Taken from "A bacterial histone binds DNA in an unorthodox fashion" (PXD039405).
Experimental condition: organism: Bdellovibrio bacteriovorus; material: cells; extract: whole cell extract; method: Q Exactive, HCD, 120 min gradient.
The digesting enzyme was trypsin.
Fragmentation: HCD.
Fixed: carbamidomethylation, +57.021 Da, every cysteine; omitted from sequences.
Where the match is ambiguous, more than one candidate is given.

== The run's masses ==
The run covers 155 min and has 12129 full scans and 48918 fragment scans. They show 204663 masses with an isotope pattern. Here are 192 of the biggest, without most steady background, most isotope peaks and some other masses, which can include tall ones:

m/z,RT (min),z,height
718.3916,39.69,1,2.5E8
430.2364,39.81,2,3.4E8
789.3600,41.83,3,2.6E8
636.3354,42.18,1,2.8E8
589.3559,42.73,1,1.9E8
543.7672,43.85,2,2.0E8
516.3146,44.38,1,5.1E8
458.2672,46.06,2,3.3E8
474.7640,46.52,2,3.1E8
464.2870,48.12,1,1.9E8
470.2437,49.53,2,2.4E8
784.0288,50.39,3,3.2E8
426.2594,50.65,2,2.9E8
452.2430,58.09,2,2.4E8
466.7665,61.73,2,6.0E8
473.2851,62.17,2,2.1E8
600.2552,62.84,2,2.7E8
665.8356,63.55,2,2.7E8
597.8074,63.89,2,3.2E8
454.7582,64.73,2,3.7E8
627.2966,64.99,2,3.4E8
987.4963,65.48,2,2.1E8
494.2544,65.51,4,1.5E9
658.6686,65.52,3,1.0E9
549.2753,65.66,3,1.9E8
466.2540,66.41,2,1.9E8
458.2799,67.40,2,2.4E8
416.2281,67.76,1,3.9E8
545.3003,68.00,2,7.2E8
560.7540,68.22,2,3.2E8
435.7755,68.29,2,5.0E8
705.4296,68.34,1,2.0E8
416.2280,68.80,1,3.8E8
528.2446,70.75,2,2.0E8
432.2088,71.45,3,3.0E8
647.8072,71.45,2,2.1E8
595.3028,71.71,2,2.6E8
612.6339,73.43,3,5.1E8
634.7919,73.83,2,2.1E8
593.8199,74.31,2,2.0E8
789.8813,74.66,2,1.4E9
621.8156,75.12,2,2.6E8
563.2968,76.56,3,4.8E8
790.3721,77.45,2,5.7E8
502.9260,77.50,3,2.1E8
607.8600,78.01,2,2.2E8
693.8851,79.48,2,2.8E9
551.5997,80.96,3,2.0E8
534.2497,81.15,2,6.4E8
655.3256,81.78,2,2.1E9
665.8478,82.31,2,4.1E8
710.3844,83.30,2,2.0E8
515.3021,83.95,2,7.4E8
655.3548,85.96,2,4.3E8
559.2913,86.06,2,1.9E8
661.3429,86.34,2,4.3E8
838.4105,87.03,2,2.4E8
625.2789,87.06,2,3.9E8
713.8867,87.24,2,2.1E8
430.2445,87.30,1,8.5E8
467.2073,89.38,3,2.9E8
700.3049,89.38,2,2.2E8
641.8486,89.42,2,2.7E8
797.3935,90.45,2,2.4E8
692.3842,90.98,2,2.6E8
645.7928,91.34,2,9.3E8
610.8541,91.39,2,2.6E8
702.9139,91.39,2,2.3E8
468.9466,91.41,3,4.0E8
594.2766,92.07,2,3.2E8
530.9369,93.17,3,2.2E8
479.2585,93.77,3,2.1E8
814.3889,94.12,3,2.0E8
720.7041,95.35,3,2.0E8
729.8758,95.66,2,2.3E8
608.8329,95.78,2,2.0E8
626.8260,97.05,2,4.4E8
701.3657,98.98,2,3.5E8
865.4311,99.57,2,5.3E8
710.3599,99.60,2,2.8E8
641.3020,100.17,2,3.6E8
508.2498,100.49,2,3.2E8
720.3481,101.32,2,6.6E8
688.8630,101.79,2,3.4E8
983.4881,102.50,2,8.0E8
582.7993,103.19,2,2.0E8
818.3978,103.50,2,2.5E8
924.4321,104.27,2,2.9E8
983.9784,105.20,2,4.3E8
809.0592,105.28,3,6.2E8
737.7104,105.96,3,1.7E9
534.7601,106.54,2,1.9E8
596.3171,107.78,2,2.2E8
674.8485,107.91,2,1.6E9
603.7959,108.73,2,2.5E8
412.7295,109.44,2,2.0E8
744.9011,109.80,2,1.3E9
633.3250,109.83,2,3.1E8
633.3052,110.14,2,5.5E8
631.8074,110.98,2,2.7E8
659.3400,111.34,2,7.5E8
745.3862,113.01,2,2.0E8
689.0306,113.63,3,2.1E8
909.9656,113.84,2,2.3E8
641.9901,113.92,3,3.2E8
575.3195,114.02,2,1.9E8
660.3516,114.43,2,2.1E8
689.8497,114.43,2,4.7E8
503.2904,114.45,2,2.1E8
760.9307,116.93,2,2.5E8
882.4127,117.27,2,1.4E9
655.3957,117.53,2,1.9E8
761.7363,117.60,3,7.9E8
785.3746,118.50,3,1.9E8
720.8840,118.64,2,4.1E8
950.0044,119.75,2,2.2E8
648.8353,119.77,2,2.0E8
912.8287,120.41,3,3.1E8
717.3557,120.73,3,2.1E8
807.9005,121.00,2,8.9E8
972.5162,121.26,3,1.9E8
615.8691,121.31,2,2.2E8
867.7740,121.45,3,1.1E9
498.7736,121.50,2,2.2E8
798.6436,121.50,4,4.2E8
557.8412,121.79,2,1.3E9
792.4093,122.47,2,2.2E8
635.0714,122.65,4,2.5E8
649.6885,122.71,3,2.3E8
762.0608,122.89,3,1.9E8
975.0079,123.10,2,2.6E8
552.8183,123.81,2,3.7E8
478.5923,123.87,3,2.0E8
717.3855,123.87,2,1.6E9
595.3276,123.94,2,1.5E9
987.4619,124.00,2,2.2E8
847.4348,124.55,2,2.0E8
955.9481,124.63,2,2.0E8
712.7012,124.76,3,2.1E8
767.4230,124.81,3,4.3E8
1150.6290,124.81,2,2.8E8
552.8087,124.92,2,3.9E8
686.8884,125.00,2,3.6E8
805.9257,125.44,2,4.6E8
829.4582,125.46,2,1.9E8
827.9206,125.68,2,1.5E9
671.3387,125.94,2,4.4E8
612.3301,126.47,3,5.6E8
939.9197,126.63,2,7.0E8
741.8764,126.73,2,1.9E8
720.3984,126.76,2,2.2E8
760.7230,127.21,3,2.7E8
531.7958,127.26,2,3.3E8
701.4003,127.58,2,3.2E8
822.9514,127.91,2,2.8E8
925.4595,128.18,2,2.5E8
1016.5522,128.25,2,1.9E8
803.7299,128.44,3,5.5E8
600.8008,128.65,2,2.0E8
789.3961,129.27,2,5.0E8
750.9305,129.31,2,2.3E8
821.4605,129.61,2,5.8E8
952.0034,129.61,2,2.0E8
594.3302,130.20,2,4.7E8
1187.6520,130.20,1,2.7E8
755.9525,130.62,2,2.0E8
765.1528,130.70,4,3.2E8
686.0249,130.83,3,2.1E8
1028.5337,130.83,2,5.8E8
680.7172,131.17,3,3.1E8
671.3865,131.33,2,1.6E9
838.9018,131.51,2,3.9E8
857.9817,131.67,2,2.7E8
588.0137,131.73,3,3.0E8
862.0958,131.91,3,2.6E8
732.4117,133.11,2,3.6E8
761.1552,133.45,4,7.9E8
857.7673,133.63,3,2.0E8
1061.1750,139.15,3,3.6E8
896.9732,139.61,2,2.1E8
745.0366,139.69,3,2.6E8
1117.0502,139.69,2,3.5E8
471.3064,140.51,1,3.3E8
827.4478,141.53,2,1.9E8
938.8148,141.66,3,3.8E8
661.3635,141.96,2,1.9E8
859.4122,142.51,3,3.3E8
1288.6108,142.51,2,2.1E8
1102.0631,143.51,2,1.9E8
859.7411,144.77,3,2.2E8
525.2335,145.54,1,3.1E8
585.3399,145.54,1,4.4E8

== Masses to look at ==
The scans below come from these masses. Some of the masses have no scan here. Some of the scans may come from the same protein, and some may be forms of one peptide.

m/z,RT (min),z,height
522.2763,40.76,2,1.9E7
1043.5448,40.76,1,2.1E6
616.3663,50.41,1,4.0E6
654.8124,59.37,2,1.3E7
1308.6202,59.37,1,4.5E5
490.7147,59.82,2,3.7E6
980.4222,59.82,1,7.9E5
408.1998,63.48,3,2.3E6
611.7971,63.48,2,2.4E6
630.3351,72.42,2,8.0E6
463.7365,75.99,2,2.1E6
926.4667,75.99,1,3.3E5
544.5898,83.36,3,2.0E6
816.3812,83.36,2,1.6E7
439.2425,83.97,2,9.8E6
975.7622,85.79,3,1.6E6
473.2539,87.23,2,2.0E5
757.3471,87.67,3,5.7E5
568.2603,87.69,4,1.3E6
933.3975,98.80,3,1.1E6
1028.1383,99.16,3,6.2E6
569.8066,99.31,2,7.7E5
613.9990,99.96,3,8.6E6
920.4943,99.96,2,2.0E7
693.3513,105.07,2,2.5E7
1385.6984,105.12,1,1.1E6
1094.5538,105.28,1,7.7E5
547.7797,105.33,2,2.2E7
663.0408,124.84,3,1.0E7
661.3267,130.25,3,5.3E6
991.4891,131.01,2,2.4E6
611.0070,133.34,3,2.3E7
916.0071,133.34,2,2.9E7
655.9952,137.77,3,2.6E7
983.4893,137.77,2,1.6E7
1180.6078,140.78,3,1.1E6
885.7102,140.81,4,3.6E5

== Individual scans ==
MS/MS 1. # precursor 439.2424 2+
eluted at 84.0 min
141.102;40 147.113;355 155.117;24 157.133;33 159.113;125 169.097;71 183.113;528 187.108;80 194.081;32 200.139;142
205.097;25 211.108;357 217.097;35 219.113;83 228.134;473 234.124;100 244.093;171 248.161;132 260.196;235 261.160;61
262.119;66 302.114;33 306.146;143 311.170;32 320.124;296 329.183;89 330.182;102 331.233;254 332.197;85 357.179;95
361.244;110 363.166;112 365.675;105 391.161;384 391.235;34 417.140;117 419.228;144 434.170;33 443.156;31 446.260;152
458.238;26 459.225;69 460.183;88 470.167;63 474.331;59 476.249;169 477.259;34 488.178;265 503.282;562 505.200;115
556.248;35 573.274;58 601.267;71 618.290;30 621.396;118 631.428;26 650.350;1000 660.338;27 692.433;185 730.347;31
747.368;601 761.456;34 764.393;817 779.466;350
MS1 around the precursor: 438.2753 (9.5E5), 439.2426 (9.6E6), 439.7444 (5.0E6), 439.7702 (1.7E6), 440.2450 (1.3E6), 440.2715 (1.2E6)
Assignments: y_1 at 147.113; y_2 at 260.196; y_3 at 331.233; y_4 at 446.260; y_5 at 503.282; y_6 at 650.350; y_7 at 764.393; b_2 at 228.134; b_6 at 618.290; y_7-17 at 747.368; b_2-17 at 211.108; b_6-17 at 601.267; a_2 at 200.139; int FG at 205.097; int NF-28 at 234.124; int GDA at 244.093; int NF at 262.119; int FGD at 320.124; int GDAI at 357.179; int FGDA at 391.161
Top candidate: INFGDAIK
Est. probability: 0.50
Close rivals: LNFGDAIK (0.50)
The I/L forms fit the peaks equally well.
Likely interfering peptide: VSAFLITK (2+), giving b_2 at 187.108; y_2 at 248.161; y_3 at 361.244; y_4 at 474.331; y_5 at 621.396; y_6 at 692.433; y_7 at 779.466

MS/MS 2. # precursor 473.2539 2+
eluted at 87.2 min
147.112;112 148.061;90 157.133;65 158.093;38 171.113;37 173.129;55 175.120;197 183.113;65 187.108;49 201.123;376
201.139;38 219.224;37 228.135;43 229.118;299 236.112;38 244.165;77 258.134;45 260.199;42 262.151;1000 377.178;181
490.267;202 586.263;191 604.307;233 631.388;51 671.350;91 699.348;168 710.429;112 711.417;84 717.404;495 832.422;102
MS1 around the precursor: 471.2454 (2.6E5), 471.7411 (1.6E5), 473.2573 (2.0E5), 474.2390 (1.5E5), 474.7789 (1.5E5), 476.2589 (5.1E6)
Assignments: y_1 at 175.120; y_2 at 262.151; y_3 at 377.178; y_4 at 490.267; y_5 at 604.307; y_7 at 832.422; b_2 at 229.118; y_1-17 at 158.093; a_2 at 201.123; int LN at 228.135
Top candidate: LDLNLDSR
Est. probability: 0.99

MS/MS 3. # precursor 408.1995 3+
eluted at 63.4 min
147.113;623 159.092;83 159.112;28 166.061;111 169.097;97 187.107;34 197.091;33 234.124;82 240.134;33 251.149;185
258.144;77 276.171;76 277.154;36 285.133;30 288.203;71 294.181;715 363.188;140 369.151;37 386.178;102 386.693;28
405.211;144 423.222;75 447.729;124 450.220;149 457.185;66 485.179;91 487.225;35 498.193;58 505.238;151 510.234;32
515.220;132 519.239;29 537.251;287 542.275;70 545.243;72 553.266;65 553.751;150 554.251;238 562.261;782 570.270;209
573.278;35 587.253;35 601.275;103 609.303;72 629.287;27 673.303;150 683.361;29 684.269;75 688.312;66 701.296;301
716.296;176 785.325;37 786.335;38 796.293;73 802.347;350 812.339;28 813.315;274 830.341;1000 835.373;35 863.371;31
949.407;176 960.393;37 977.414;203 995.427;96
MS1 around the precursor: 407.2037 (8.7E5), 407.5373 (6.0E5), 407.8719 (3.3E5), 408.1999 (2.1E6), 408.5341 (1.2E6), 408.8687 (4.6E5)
Assignments: y_1 at 147.113; y_2 at 294.181; y_3 at 423.222; y_4 at 609.303; y_6^2+ at 447.729; y_7^2+ at 505.238; y_8^2+ at 562.261; y_2-18 at 276.171; y_2-17 at 277.154; y_3-18 at 405.211; y_8-17^2+ at 553.751; b_2-17 at 197.091; b_4-18^2+ at 234.124; int NDR at 386.178; int NDRE at 515.220; int DREW at 587.253; int REWE at 601.275; immonium W at 159.092
Top candidate: VNDREWEFK
Est. probability: 0.99
Likely interfering peptide: IHFDGLSSSEK (3+), giving b_2 at 251.149; y_3 at 363.188; y_4 at 450.220; y_5 at 537.251; b_5 at 570.270

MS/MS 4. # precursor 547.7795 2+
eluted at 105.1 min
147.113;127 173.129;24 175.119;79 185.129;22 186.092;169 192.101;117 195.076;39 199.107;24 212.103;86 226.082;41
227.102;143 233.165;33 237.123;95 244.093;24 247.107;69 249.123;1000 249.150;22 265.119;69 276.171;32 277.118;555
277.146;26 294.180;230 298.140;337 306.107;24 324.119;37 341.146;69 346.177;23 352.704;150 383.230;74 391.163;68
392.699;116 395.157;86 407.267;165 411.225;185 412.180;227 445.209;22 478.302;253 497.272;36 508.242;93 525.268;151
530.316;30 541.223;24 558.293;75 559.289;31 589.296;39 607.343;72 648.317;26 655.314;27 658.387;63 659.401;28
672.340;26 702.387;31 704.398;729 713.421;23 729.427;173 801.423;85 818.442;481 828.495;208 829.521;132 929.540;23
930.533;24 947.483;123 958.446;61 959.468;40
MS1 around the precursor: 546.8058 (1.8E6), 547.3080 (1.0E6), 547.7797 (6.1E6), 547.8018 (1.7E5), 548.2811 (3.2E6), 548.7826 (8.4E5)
Assignments: y_1 at 147.113; y_2 at 294.180; y_3 at 407.267; y_4 at 478.302; y_5 at 607.343; y_6 at 704.398; y_6^2+ at 352.704; y_7 at 818.442; y_8 at 947.483; b_2 at 277.118; b_3 at 391.163; y_2-18 at 276.171; y_7-17 at 801.423; a_2 at 249.123; int AL at 185.129; int PE-28 at 199.107; int NP at 212.103; int EN-18 at 226.082; int PE at 227.102; int EN at 244.093; int PEA at 298.140; int ENP at 341.146; int PEAL at 411.225; int NPEA at 412.180; int PEALF at 558.293
Top candidate: FENPEALFK
Est. probability: 0.99

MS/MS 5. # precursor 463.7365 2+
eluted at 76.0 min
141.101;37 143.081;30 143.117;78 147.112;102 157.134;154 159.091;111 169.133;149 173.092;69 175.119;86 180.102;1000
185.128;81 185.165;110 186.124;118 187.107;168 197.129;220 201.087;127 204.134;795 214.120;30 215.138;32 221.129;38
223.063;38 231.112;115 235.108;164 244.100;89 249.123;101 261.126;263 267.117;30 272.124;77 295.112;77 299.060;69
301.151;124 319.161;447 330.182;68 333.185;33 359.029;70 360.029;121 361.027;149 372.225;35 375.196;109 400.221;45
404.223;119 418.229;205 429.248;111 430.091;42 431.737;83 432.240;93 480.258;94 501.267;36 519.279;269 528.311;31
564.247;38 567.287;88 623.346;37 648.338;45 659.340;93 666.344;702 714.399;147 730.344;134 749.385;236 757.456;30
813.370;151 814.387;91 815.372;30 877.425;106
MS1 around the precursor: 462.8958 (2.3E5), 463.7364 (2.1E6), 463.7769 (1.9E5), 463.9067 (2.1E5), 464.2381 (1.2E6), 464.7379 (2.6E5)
Assignments: y_1 at 147.112; y_2 at 204.134; y_3 at 319.161; y_4 at 418.229; y_5 at 519.279; y_6 at 666.344; b_2 at 261.126; y_2-18 at 186.124; y_2-17 at 187.107; y_3-18 at 301.151; y_4-18 at 400.221; y_5-18 at 501.267; y_6-18 at 648.338; y_7-64 at 749.385; b_2-64 at 197.129; b_6-64 at 659.340; parent-64^2+ at 431.737; int VDG at 272.124
Top candidate: LM[+15.9949]FTVDGK
Est. probability: 0.99

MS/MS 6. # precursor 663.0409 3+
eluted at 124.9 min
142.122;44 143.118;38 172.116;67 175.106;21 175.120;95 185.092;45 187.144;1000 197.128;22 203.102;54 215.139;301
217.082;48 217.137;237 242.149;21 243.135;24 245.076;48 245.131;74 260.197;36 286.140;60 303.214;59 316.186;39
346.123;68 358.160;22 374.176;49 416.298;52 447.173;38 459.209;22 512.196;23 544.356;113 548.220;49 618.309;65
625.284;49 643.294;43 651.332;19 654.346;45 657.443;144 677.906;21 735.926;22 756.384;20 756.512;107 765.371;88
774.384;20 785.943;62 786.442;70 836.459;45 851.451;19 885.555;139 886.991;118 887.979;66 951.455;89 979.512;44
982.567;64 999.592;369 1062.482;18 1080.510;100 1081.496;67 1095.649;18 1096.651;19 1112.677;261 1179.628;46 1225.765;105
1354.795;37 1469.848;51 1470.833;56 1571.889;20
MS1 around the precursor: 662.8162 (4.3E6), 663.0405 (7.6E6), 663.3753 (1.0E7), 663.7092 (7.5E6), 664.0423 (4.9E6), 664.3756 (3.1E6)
Assignments: y_1 at 175.120; y_2 at 303.214; y_3 at 416.298; y_4 at 544.356; y_5 at 657.443; y_6 at 756.512; y_7 at 885.555; y_8 at 999.592; y_9 at 1112.677; y_10 at 1225.765; y_11 at 1354.795; y_11^2+ at 677.906; y_13^2+ at 785.943; y_14^2+ at 836.459; y_15^2+ at 886.991; b_2 at 215.139; b_3 at 316.186; y_8-17 at 982.567; y_9-17 at 1095.649; b_2-18 at 197.128; a_2 at 187.144; int TT-28 at 175.106; int TT-18 at 185.092; int TT at 203.102; int TD at 217.082; int IQ at 242.149; int EL at 243.135; int DE at 245.076; int TDE at 346.123; int DEL at 358.160; int TTDE at 447.173; int TDEL at 459.209; y_13^2+ iso1 at 786.442; y_9-17 iso1 at 1096.651
Top candidate: TITTTDELLNEVIQLKR
Est. probability: 0.99

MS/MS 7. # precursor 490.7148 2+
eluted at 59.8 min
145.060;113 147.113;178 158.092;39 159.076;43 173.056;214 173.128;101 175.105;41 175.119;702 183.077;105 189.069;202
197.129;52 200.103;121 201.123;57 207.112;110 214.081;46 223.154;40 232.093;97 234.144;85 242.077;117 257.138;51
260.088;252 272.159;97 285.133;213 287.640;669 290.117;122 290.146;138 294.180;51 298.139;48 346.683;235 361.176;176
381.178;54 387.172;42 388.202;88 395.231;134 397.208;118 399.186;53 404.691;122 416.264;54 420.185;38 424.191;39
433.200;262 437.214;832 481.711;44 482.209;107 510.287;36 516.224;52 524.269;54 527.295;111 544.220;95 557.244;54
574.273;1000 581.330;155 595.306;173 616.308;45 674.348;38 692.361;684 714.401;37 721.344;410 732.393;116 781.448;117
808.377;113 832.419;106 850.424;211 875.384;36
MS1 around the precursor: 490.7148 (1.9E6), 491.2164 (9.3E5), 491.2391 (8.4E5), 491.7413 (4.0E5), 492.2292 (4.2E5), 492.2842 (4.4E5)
Assignments: y_1 at 175.119; y_2 at 290.146; y_3 at 437.214; y_4 at 574.273; y_4^2+ at 287.640; y_5 at 721.344; y_5^2+ at 361.176; y_6 at 808.377; y_6^2+ at 404.691; y_7^2+ at 433.200; b_2 at 173.056; b_3 at 260.088; b_5 at 544.220; y_1-17 at 158.092; y_3-17 at 420.185; y_4-17 at 557.244; y_7-18^2+ at 424.191; b_3-18 at 242.077; a_2 at 145.060; a_3 at 232.093; a_5 at 516.224; parent-18^2+ at 481.711; int FH-28 at 257.138; int FH at 285.133
Top candidate: DGSFHFDR
Est. probability: 0.99
Likely interfering peptide: MGTPAETFK (2+), giving y_1 at 147.113; b_2 at 189.069; b_3 at 290.117; y_2 at 294.180; b_4 at 387.172; y_3 at 395.231; y_4 at 524.269; y_5 at 595.306; y_6 at 692.361

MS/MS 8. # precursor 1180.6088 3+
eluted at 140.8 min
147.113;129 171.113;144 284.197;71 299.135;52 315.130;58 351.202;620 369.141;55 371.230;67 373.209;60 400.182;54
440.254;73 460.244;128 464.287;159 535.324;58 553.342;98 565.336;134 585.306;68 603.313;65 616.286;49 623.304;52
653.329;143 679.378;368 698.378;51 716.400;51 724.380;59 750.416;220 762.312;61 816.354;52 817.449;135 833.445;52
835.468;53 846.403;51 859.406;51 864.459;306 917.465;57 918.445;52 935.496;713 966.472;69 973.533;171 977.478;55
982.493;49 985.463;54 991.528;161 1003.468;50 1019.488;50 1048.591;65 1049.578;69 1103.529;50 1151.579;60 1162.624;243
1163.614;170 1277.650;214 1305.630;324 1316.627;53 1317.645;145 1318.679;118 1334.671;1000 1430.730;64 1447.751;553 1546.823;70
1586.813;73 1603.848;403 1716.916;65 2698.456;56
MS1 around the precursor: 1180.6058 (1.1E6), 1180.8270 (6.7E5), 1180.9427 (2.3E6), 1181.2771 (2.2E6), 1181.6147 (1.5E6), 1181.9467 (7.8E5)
Assignments: y_1 at 147.113; y_3 at 351.202; y_4 at 464.287; y_5 at 565.336; y_6 at 679.378; y_7 at 750.416; y_8 at 864.459; y_9 at 935.496; y_11 at 1162.624; y_12 at 1277.650; y_13 at 1334.671; y_14 at 1447.751; y_14^2+ at 724.380; y_15 at 1546.823; y_16 at 1603.848; y_17 at 1716.916; b_2 at 171.113; b_3 at 284.197; b_4 at 371.230; y_13-17 at 1317.645; y_14-17 at 1430.730; y_16-17 at 1586.813; b_5-18 at 440.254; b_7-18 at 716.400; b_8-18 at 817.449; b_10-18 at 973.533; int QGE at 315.130; int IGDN at 400.182
Top candidate: GILSSLYTGVSGMTAQGEALGVIGDNIANANTIGFK
Est. probability: 0.99

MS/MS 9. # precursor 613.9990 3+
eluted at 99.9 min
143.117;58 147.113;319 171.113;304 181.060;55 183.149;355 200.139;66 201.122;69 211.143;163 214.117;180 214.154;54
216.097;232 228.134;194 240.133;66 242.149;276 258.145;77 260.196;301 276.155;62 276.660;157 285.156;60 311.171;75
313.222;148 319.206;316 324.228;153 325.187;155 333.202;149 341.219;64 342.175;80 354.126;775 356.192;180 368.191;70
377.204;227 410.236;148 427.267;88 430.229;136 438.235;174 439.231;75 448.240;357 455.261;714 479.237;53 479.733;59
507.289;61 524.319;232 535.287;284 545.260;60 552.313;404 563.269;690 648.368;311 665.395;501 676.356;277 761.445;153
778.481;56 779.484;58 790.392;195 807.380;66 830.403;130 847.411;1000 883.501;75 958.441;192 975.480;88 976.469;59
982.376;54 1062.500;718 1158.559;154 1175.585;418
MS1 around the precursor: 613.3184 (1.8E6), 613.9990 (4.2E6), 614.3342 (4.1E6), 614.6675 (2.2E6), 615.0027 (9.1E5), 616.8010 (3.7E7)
Assignments: y_1 at 147.113; y_2 at 276.155; y_3 at 377.204; y_4 at 448.240; y_5 at 563.269; y_6 at 676.356; y_7 at 790.392; y_8 at 847.411; y_9 at 975.480; y_10 at 1062.500; y_11 at 1175.585; b_2 at 171.113; b_3 at 242.149; b_4 at 341.219; b_5 at 455.261; b_6 at 552.313; b_7 at 665.395; b_8 at 778.481; y_2-18 at 258.145; y_4-18 at 430.229; y_5-18 at 545.260; y_9-17 at 958.441; y_9-18^2+ at 479.237; y_9-17^2+ at 479.733; y_11-17 at 1158.559; b_5-17 at 438.235; b_6-17 at 535.287; b_7-17 at 648.368; b_8-17 at 761.445; a_2 at 143.117; a_3 at 214.154; a_4 at 313.222; a_5 at 427.267; a_6 at 524.319; int PI-28 at 183.149; int NI-28 at 200.139; int LS at 201.122; int PI at 211.143; int VN at 214.117; int SQ at 216.097; int NI at 228.134; int AVN at 285.156; int VNP at 311.171; int PIL at 324.228; int NPI at 325.187; int GAVN at 342.175
Top candidate: IGAVNPILSQGNIDATEK
Est. probability: 0.99

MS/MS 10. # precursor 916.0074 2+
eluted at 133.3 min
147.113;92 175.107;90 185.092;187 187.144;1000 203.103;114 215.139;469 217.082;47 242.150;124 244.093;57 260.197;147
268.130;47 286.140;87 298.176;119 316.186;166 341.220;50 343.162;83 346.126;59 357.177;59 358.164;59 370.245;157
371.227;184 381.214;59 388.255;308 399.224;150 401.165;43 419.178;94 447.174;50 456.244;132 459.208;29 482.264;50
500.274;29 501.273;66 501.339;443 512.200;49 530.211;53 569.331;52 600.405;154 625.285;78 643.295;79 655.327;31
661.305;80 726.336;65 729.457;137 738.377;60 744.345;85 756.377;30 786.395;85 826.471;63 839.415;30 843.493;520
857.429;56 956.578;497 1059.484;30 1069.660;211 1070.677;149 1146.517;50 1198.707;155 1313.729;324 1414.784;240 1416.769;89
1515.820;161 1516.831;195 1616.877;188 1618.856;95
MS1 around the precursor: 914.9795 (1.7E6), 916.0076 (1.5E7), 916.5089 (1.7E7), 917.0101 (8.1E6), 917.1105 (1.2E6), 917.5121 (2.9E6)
Compared with scan 6, this peptide measures about 156.10 Da lighter. The peaks in common include scan 6's b_2 and b_3. Shifted by that mass: that scan's y_2 to 147.113 (y_1 here), y_3 to 260.197 (y_2 here), y_4 to 388.255 (y_3 here), y_5 to 501.339 (y_4 here), y_6 to 600.405 (y_5 here).
Assignments: y_1 at 147.113; y_2 at 260.197; y_3 at 388.255; y_4 at 501.339; y_5 at 600.405; y_6 at 729.457; y_7 at 843.493; y_8 at 956.578; y_9 at 1069.660; y_10 at 1198.707; y_11 at 1313.729; y_12 at 1414.784; y_13 at 1515.820; y_14 at 1616.877; b_2 at 215.139; b_3 at 316.186; y_3-18 at 370.245; y_3-17 at 371.227; y_7-17 at 826.471; b_3-18 at 298.176; b_4-18 at 399.224; b_5-18 at 500.274; b_7-18 at 744.345; b_8-18 at 857.429; a_2 at 187.144; int TT-28 at 175.107; int TT-18 at 185.092; int TT at 203.103; int TD at 217.082; int IQ at 242.150; int NE at 244.093; int LLN at 341.220; int NEV at 343.162; int TDE at 346.126; int LNE at 357.177; int DEL at 358.164; int TTTD at 419.178; int TTDE at 447.174; int LNEV at 456.244; int TDEL at 459.208; y_13 iso1 at 1516.831
Top candidate: TITTTDELLNEVIQLK
Est. probability: 0.99

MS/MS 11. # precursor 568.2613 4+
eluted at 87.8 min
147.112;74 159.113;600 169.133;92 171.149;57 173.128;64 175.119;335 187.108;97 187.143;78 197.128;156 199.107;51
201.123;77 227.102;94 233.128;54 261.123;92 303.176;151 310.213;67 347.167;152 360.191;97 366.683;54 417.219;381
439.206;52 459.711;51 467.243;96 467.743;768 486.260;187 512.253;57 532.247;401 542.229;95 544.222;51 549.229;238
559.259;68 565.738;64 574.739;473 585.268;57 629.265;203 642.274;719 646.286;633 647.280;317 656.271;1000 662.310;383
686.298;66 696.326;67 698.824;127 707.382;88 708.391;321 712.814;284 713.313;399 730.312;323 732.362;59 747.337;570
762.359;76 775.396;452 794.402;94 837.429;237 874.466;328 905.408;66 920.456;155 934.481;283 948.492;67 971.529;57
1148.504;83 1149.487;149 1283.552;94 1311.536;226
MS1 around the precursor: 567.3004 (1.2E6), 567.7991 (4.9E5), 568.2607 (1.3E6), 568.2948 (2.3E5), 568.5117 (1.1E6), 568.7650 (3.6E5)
Assignments: y_1 at 175.119; y_2 at 303.176; y_3 at 417.219; y_4 at 532.247; y_5 at 646.286; y_6 at 747.337; b_10^2+ at 574.739; b_11 at 1311.536; b_11^2+ at 656.271; b_12^2+ at 712.814; y_5-17 at 629.265; y_6-17 at 730.312; b_10-18^2+ at 565.738; int VT-28 at 173.128; int VT at 201.123; b_12^2+ iso1 at 713.313
Top candidate: DGSFHFDREGYLVTNDNQR
Est. probability: 0.99

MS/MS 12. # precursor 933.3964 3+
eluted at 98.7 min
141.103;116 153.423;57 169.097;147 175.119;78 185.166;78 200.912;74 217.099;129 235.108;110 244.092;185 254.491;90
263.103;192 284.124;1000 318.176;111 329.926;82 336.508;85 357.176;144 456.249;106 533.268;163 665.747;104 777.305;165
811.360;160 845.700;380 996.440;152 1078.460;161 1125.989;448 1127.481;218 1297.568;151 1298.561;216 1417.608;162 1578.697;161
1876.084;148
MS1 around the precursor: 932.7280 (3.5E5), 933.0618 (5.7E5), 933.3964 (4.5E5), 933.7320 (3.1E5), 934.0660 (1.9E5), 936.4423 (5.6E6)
Assignments: y_3 at 318.176; y_5 at 533.268; y_7 at 811.360; y_20^2+ at 1125.989; b_2 at 263.103; a_2 at 235.108; int DPA at 284.124
Top candidate: FDPADPYSTSHYSTGVEMYDSQGNK picked at isotope +2
Est. probability: 0.90

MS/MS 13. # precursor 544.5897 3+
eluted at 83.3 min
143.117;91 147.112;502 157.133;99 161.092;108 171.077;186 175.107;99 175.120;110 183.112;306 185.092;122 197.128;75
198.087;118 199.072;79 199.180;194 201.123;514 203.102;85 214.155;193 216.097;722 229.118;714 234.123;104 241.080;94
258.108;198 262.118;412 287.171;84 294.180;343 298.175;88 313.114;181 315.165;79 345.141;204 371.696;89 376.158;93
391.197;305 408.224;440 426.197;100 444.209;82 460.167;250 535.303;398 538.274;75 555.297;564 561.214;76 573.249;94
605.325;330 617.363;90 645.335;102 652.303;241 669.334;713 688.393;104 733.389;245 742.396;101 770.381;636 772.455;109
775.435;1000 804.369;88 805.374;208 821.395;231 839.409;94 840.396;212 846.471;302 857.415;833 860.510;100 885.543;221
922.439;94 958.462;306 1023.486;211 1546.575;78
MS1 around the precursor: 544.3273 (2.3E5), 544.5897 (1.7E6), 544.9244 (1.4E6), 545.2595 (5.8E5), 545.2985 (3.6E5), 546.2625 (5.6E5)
Assignments: y_1 at 147.112; y_2 at 294.180; y_3 at 408.224; y_4 at 555.297; y_5 at 669.334; y_6 at 770.381; y_7 at 857.415; y_8 at 958.462; b_2 at 229.118; b_4 at 444.209; b_5 at 573.249; y_3-17 at 391.197; y_5-17 at 652.303; y_7-18 at 839.409; y_7-17 at 840.396; b_4-18 at 426.197; a_2 at 201.123; int TT-28 at 175.107; int TT-18 at 185.092; int SQ-18 at 198.087; int TT at 203.102; int SQ at 216.097; int NF-28 at 234.123; int QE at 258.108; int NF at 262.118; int SQE at 345.141; int NFN at 376.158; int DSQE at 460.167
Top candidate: LDSQETTSTNFNFK
Est. probability: 0.99
Likely interfering peptide: GSGISAEILSR (2+), giving y_1 at 175.120; b_4 at 315.165; y_5 at 617.363; y_6 at 688.393; y_7 at 775.435

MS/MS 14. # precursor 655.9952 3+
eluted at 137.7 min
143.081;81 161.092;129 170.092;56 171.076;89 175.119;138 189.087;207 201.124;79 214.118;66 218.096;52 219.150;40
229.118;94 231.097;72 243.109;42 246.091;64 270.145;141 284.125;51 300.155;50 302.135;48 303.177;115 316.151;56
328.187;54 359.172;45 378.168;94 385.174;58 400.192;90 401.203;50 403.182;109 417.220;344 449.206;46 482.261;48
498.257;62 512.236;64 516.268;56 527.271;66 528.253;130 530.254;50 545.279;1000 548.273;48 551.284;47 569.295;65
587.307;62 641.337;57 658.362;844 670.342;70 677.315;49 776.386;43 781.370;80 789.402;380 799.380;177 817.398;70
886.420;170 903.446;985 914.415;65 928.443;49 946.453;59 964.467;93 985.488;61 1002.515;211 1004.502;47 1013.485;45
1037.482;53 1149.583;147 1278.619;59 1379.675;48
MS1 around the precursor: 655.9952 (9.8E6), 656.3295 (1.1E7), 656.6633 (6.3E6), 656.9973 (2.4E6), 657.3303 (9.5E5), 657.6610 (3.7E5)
Assignments: y_1 at 175.119; y_2 at 303.177; y_3 at 417.220; y_4 at 545.279; y_5 at 658.362; y_6 at 789.402; y_7 at 903.446; y_8 at 1002.515; y_9 at 1149.583; y_10 at 1278.619; y_11 at 1379.675; b_2 at 189.087; b_4 at 403.182; b_5 at 516.268; b_6 at 587.307; b_8 at 817.398; b_9 at 964.467; y_3-17 at 400.192; y_4-18 at 527.271; y_4-17 at 528.253; y_5-17 at 641.337; y_7-17 at 886.420; y_8-17 at 985.488; b_2-18 at 171.076; b_3-18 at 270.145; b_4-18 at 385.174; b_5-18 at 498.257; b_6-18 at 569.295; b_7-18 at 670.342; b_8-18 at 799.380; b_9-18 at 946.453; a_2 at 161.092; int TV at 201.124; int VN at 214.118; int NM-28 at 218.096; int DL at 229.118; int TE at 231.097; int QN at 243.109; int NM at 246.091; int ATE-18 at 284.125; int DLA at 300.155; int ATE at 302.135; int TVD at 316.151; int VDL at 328.187; int NMI at 359.172; int TEF at 378.168; int DLAT at 401.203; int ATEF at 449.206
Top candidate: STVDLATEFVNMIQNQR
Est. probability: 0.99

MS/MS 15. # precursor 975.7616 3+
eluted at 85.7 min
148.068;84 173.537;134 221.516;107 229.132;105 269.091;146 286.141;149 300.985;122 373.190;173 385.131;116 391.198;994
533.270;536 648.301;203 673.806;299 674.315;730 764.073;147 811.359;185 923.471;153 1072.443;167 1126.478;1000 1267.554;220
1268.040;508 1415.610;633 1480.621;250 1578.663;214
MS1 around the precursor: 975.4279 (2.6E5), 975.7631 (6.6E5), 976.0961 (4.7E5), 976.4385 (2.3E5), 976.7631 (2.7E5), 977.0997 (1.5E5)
Assignments: y_5 at 533.270; y_6 at 648.301; y_7 at 811.359; y_13 at 1415.610; y_14 at 1578.663; y_23^2+ at 1267.554; b_3 at 391.198; b_6 at 674.315; b_12^2+ at 673.806; b_3-18 at 373.190; int GVE at 286.141
Top candidate: KFDPADPYSTSHYSTGVEMYDSQGNK picked at isotope +1
Est. probability: 0.90

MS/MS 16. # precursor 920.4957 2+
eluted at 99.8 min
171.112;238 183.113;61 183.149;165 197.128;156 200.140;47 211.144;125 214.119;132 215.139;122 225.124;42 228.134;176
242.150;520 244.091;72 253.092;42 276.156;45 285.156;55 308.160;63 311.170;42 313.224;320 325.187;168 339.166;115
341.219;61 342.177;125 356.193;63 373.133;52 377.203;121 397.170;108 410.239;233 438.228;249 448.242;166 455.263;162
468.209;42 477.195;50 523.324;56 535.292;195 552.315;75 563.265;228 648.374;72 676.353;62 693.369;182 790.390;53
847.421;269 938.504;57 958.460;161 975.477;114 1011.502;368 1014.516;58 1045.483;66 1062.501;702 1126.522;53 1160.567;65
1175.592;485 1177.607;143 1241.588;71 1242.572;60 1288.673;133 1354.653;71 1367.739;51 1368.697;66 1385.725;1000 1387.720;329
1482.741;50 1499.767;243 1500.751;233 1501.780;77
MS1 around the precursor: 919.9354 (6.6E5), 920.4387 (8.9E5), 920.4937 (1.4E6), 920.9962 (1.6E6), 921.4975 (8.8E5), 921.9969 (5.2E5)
The same neutral mass as scan 9, in a different charge state and at about the same time. Shared peaks include that scan's y_4, y_5, y_6, y_7, y_8, y_9, y_10 and y_11.
Assignments: y_2 at 276.156; y_3 at 377.203; y_4 at 448.242; y_5 at 563.265; y_6 at 676.353; y_7 at 790.390; y_8 at 847.421; y_9 at 975.477; y_10 at 1062.501; y_11 at 1175.592; y_12 at 1288.673; y_13 at 1385.725; y_13^2+ at 693.369; y_14 at 1499.767; b_2 at 171.112; b_3 at 242.150; b_4 at 341.219; b_5 at 455.263; b_6 at 552.315; y_9-17 at 958.460; y_10-17 at 1045.483; y_13-17 at 1368.697; y_14-17 at 1482.741; b_5-17 at 438.228; b_6-17 at 535.292; b_7-17 at 648.374; a_4 at 313.224; int PI-28 at 183.149; int NI-28 at 200.140; int PI at 211.144; int VN at 214.119; int NI at 228.134; int AVN at 285.156; int VNP at 311.170; int NPI at 325.187; int GAVN at 342.177
Top candidate: IGAVNPILSQGNIDATEK
Est. probability: 0.99

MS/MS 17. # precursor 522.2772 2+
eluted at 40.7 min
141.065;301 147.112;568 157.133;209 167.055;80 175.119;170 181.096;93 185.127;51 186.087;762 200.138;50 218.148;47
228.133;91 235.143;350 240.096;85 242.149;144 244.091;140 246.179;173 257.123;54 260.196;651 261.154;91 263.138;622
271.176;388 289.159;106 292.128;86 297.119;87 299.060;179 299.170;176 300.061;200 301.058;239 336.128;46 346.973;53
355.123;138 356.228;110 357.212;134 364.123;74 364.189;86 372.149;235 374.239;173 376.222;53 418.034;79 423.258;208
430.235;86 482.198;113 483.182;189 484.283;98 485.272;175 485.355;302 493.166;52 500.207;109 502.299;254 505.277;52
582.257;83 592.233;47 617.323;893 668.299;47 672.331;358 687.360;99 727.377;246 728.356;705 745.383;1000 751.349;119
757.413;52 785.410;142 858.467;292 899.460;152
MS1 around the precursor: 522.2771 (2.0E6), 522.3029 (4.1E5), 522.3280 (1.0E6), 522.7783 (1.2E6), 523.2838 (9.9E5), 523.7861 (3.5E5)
Assignments: y_1 at 147.112; y_2 at 246.179; y_3 at 374.239; y_4 at 502.299; y_5 at 617.323; y_6 at 745.383; y_7 at 858.467; b_3 at 186.087; b_4 at 299.170; y_3-18 at 356.228; y_3-17 at 357.212; y_4-17 at 485.272; y_6-18 at 727.377; y_6-17 at 728.356; y_6-18^2+ at 364.189; a_4 at 271.176; int AL-28 at 157.133; int AL at 185.127; int QV-28 at 200.138; int QV at 228.133; int LQ at 242.149; int QD at 244.091; int QQ at 257.123; int QDQ at 372.149; int QDQQ at 500.207
Top candidate: GGALQDQQVK
Est. probability: 0.99

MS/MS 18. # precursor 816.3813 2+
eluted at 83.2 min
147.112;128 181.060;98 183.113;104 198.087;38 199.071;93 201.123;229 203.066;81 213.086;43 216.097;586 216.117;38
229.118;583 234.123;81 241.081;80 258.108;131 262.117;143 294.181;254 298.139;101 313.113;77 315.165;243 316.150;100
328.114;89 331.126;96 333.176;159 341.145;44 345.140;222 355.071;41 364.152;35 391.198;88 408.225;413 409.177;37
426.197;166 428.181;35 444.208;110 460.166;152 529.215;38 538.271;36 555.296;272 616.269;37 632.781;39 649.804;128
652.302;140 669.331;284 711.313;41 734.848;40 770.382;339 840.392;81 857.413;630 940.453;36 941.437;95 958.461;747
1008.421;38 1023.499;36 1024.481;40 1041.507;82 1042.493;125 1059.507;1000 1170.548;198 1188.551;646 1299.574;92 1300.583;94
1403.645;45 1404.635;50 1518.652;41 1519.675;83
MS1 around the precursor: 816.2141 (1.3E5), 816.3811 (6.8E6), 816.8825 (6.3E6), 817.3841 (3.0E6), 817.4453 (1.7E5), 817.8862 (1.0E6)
Same neutral mass as scan 13, in a different charge state and at about the same time. Shared peaks include that scan's y_1, y_2, y_3, y_4, y_5, y_6, y_7 and y_8.
Assignments: y_1 at 147.112; y_2 at 294.181; y_3 at 408.225; y_4 at 555.296; y_5 at 669.331; y_6 at 770.382; y_7 at 857.413; y_8 at 958.461; y_9 at 1059.507; y_10 at 1188.551; y_12 at 1403.645; b_2 at 229.118; b_3 at 316.150; b_4 at 444.208; y_3-17 at 391.198; y_5-17 at 652.302; y_7-17 at 840.392; y_8-18 at 940.453; y_8-17 at 941.437; y_9-18 at 1041.507; y_10-18 at 1170.548; y_11-17 at 1299.574; y_11-18^2+ at 649.804; b_3-18 at 298.139; b_4-18 at 426.197; a_2 at 201.123; int SQ-18 at 198.087; int DS at 203.066; int SQ at 216.097; int NF-28 at 234.123; int QE at 258.108; int NF at 262.117; int DSQ-18 at 313.113; int DSQ at 331.126; int SQE at 345.140; int DSQE at 460.166; y_11-17 iso1 at 1300.583
Top candidate: LDSQETTSTNFNFK
Est. probability: 0.99

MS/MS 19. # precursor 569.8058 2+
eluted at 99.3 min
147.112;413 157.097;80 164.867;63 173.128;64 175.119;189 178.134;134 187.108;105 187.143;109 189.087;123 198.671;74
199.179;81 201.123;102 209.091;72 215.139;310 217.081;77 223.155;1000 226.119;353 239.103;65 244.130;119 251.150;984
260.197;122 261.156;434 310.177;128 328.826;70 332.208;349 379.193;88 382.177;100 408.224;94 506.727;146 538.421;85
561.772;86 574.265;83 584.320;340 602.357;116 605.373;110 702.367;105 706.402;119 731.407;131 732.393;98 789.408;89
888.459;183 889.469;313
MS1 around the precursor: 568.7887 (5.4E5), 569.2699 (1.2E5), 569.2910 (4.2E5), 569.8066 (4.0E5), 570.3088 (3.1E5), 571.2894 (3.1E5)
Assignments: y_1 at 147.112; y_2 at 261.156; y_3 at 408.224; y_5 at 702.367; y_7 at 888.459; b_2 at 251.150; b_5 at 584.320; y_2-17 at 244.130; b_3-18 at 332.208; a_2 at 223.155; int VS at 187.108; int SFF at 382.177
Top candidate: HLVSFFFNK
Est. probability: 0.99

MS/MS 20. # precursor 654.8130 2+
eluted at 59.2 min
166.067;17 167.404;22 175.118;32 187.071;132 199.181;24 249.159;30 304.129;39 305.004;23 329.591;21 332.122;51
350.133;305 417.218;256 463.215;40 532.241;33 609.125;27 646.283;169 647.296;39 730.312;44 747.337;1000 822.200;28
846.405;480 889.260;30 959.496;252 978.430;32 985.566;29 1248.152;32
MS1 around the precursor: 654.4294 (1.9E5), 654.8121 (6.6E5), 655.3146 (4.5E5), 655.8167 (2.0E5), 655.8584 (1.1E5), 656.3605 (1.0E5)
Compared with scan 11, this peptide measures about 961.40 Da lighter. The peaks in common include that scan's y_1, y_3, y_4, y_5 and y_6. Moved by the same mass: scan 11's b_11 to 350.133 (b_3 here).
Assignments: y_1 at 175.118; y_3 at 417.218; y_4 at 532.241; y_5 at 646.283; y_6 at 747.337; y_7 at 846.405; y_8 at 959.496; b_2 at 187.071; b_3 at 350.133; b_4 at 463.215; y_6-17 at 730.312; b_3-18 at 332.122
Top candidate: EGYLVTNDNQR
Est. probability: 0.99

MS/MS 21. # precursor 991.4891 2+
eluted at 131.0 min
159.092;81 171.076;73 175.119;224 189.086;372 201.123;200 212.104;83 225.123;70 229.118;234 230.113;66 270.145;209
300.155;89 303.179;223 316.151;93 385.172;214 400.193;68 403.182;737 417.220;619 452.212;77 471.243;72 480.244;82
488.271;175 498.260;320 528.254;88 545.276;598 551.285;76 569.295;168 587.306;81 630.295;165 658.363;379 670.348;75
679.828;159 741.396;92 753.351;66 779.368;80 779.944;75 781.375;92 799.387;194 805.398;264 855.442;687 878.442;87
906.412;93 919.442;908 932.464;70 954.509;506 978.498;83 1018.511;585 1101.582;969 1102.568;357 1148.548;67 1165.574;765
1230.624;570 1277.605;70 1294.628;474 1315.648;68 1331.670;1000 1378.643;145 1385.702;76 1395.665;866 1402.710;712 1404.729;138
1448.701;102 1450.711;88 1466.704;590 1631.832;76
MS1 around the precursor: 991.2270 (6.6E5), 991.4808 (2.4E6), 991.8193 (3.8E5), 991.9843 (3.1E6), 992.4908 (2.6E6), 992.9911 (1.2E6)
Compared with scan 14, this peptide measures about 16.00 Da heavier. Recurring here: that scan's b_2, b_4, b_6, y_1, y_2, y_3, y_4 and y_5. Moved by the same mass: that scan's y_6 to 805.398, y_7 to 919.442, y_8 to 1018.511, y_9 to 1165.574, y_10 to 1294.628.
Assignments: y_1 at 175.119; y_2 at 303.179; y_3 at 417.220; y_4 at 545.276; y_5 at 658.363; y_6 at 805.398; y_7 at 919.442; y_8 at 1018.511; y_9 at 1165.574; y_10 at 1294.628; y_11 at 1395.665; y_12 at 1466.704; b_2 at 189.086; b_4 at 403.182; b_6 at 587.306; y_3-17 at 400.193; y_4-17 at 528.254; y_6-64 at 741.396; y_7-64 at 855.442; y_8-64 at 954.509; y_9-64 at 1101.582; y_9-17 at 1148.548; y_10-64 at 1230.624; y_10-17 at 1277.605; y_11-64 at 1331.670; y_11-17 at 1378.643; y_12-64 at 1402.710; y_12-18 at 1448.701; b_2-18 at 171.076; b_3-18 at 270.145; b_4-18 at 385.172; b_5-18 at 498.260; b_6-18 at 569.295; b_7-18 at 670.348; b_8-18 at 799.387; int TV at 201.123; int DL at 229.118; int DLA at 300.155; int TVD at 316.151
Top candidate: STVDLATEFVNM[+15.9949]IQNQR
Est. probability: 0.99

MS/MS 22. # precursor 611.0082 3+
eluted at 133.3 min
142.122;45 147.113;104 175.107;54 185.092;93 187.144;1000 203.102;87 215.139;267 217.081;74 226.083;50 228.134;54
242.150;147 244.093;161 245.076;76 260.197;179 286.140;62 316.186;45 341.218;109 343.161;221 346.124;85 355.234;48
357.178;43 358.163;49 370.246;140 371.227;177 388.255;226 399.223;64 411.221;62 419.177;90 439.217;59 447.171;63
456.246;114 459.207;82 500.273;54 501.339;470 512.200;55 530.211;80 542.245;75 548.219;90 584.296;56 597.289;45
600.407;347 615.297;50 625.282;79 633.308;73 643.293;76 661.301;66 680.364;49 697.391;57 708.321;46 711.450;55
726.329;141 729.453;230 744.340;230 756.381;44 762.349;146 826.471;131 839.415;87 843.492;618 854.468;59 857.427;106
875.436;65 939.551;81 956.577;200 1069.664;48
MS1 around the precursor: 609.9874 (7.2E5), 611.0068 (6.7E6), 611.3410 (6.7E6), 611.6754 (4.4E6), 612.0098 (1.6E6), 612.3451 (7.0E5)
The same neutral mass as scan 10, in a different charge state and at about the same time. Recurring here: scan 10's y_2, y_3, y_4, y_5, y_6, y_7, y_8 and y_9.
Assignments: y_1 at 147.113; y_2 at 260.197; y_3 at 388.255; y_4 at 501.339; y_5 at 600.407; y_6 at 729.453; y_7 at 843.492; y_8 at 956.577; y_9 at 1069.664; b_2 at 215.139; b_3 at 316.186; b_6 at 633.308; b_7 at 762.349; b_8 at 875.436; y_3-18 at 370.246; y_3-17 at 371.227; y_7-17 at 826.471; y_8-17 at 939.551; b_4-18 at 399.223; b_5-18 at 500.273; b_6-18 at 615.297; b_7-18 at 744.340; b_8-18 at 857.427; a_2 at 187.144; int TT-28 at 175.107; int TT-18 at 185.092; int TT at 203.102; int TD at 217.081; int NE-18 at 226.083; int LN at 228.134; int IQ at 242.150; int NE at 244.093; int DE at 245.076; int LLN at 341.218; int NEV at 343.161; int TDE at 346.124; int IQL at 355.234; int LNE at 357.178; int DEL at 358.163; int TTTD at 419.177; int TTDE at 447.171; int LNEV at 456.246; int TDEL at 459.207
Top candidate: TITTTDELLNEVIQLK
Est. probability: 0.99

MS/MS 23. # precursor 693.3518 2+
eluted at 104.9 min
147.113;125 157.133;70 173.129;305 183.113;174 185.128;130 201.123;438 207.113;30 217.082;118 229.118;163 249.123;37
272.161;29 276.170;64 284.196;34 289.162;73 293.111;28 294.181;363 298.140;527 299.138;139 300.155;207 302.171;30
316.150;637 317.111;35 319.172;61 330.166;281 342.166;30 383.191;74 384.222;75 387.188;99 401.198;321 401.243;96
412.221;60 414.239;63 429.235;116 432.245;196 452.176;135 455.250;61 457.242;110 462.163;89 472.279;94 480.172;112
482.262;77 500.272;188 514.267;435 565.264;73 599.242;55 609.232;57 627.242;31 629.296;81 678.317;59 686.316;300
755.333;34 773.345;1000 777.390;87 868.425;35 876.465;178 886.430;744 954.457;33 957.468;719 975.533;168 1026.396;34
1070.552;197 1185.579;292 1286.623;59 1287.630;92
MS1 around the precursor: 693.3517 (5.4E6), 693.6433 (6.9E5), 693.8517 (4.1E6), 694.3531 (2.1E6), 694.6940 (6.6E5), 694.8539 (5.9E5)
Assignments: y_1 at 147.113; y_2 at 294.181; y_3 at 457.242; y_4 at 514.267; y_5 at 629.296; y_6 at 686.316; y_7 at 773.345; y_8 at 886.430; y_9 at 957.468; y_10 at 1070.552; y_11 at 1185.579; y_12 at 1286.623; b_2 at 201.123; b_3 at 316.150; b_4 at 429.235; b_5 at 500.272; y_2-18 at 276.170; y_7-18 at 755.333; y_8-18 at 868.425; b_2-18 at 183.113; b_3-18 at 298.140; b_5-18 at 482.262; a_2 at 173.129; a_5 at 472.279; int LA-28 at 157.133; int LA at 185.128; int TD at 217.082; int DL at 229.118; int AIS at 272.161; int DLA at 300.155; int SGDG at 317.111; int TDL at 330.166; y_12 iso1 at 1287.630
Top candidate: VTDLAISGDGYFK
Est. probability: 0.99

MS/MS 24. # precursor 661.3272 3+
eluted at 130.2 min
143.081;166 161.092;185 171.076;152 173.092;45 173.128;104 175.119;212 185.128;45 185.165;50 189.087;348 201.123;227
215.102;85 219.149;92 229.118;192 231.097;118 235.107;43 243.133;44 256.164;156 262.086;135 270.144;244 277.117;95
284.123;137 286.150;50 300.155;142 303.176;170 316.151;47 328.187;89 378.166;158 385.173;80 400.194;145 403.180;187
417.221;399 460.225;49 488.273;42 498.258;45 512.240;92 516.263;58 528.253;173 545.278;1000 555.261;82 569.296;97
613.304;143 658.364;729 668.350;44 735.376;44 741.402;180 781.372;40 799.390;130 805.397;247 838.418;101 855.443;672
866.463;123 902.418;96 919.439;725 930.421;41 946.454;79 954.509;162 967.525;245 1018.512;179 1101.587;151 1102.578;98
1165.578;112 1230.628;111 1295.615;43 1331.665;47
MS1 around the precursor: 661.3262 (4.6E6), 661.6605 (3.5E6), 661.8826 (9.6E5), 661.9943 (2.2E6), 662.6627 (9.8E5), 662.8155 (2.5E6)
The same neutral mass as scan 21, in a different charge state. Shared peaks include that scan's y_2, y_3, y_4, y_5, y_6, y_7, y_8 and y_9.
Assignments: y_1 at 175.119; y_2 at 303.176; y_3 at 417.221; y_4 at 545.278; y_5 at 658.364; y_6 at 805.397; y_7 at 919.439; y_7^2+ at 460.225; y_8 at 1018.512; y_9 at 1165.578; b_2 at 189.087; b_4 at 403.180; b_5 at 516.263; y_2-17 at 286.150; y_3-17 at 400.194; y_4-17 at 528.253; y_6-64 at 741.402; y_7-64 at 855.443; y_7-17 at 902.418; y_8-64 at 954.509; y_10-64 at 1230.628; y_11-64 at 1331.665; b_2-18 at 171.076; b_3-18 at 270.144; b_4-18 at 385.173; b_5-18 at 498.258; b_6-18 at 569.296; b_8-18 at 799.390; b_9-18 at 946.454; a_2 at 161.092; a_5 at 488.273; int AT at 173.092; int TV-28 at 173.128; int LA at 185.128; int TV at 201.123; int VD at 215.102; int DL at 229.118; int TE at 231.097; int NM[+15.9949] at 262.086; int EF at 277.117; int DLA at 300.155; int TVD at 316.151; int VDL at 328.187; int TEF at 378.166
Top candidate: STVDLATEFVNM[+15.9949]IQNQR
Est. probability: 0.99

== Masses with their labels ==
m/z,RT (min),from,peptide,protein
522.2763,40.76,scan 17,GGALQDQQVK,flgE
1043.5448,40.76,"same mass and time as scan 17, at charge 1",GGALQDQQVK,flgE
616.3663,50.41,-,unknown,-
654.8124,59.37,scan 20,EGYLVTNDNQR,flgE
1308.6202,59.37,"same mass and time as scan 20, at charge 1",EGYLVTNDNQR,flgE
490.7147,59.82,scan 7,DGSFHFDR,flgE
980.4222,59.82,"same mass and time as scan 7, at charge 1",DGSFHFDR,flgE
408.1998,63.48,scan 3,VNDREWEFK,flgE
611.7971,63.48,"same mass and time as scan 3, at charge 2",VNDREWEFK,flgE
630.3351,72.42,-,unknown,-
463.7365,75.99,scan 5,LM[+15.9949]FTVDGK,flgE
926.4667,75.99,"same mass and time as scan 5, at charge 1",LM[+15.9949]FTVDGK,flgE
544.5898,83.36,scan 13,LDSQETTSTNFNFK,flgE
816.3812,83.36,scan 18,LDSQETTSTNFNFK,flgE
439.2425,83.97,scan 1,INFGDAIK (I or L uncertain),flgE
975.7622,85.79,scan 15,KFDPADPYSTSHYSTGVEMYDSQGNK picked at isotope +1,flgE
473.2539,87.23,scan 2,LDLNLDSR,flgE
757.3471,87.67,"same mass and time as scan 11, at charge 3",DGSFHFDREGYLVTNDNQR,flgE
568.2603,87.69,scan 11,DGSFHFDREGYLVTNDNQR,flgE
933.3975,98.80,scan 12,FDPADPYSTSHYSTGVEMYDSQGNK picked at isotope +2,flgE
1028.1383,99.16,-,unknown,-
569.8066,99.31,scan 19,HLVSFFFNK,flgE
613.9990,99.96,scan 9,IGAVNPILSQGNIDATEK,flgE
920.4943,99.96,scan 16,IGAVNPILSQGNIDATEK,flgE
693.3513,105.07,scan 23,VTDLAISGDGYFK,flgE
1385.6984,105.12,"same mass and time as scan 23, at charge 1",VTDLAISGDGYFK,flgE
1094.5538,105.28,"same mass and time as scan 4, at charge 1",FENPEALFK,flgE
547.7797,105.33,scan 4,FENPEALFK,flgE
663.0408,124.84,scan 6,TITTTDELLNEVIQLKR,flgE
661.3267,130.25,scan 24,STVDLATEFVNM[+15.9949]IQNQR,flgE
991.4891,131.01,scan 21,STVDLATEFVNM[+15.9949]IQNQR,flgE
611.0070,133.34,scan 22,TITTTDELLNEVIQLK,flgE
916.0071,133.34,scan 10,TITTTDELLNEVIQLK,flgE
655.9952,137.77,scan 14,STVDLATEFVNMIQNQR,flgE
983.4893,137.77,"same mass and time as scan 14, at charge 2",STVDLATEFVNMIQNQR,flgE
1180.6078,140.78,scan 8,GILSSLYTGVSGMTAQGEALGVIGDNIANANTIGFK,flgE
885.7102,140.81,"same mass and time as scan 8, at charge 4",GILSSLYTGVSGMTAQGEALGVIGDNIANANTIGFK,flgE

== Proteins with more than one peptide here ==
- Scans 1, 2, 3, 4, 5, 6, 7, 8, 9, 10, 11, 12, 13, 14, 15, 16, 17, 18, 19, 20, 21, 22, 23 and 24: 19 peptides of Flagellar hook protein FlgE (flgE, Q6MHY9). These scans cover residues 2-37, 66-96, 108-126, 162-169, 175-218, 242-281, 343-351, 387-403 and 411-427 of its 427 residues.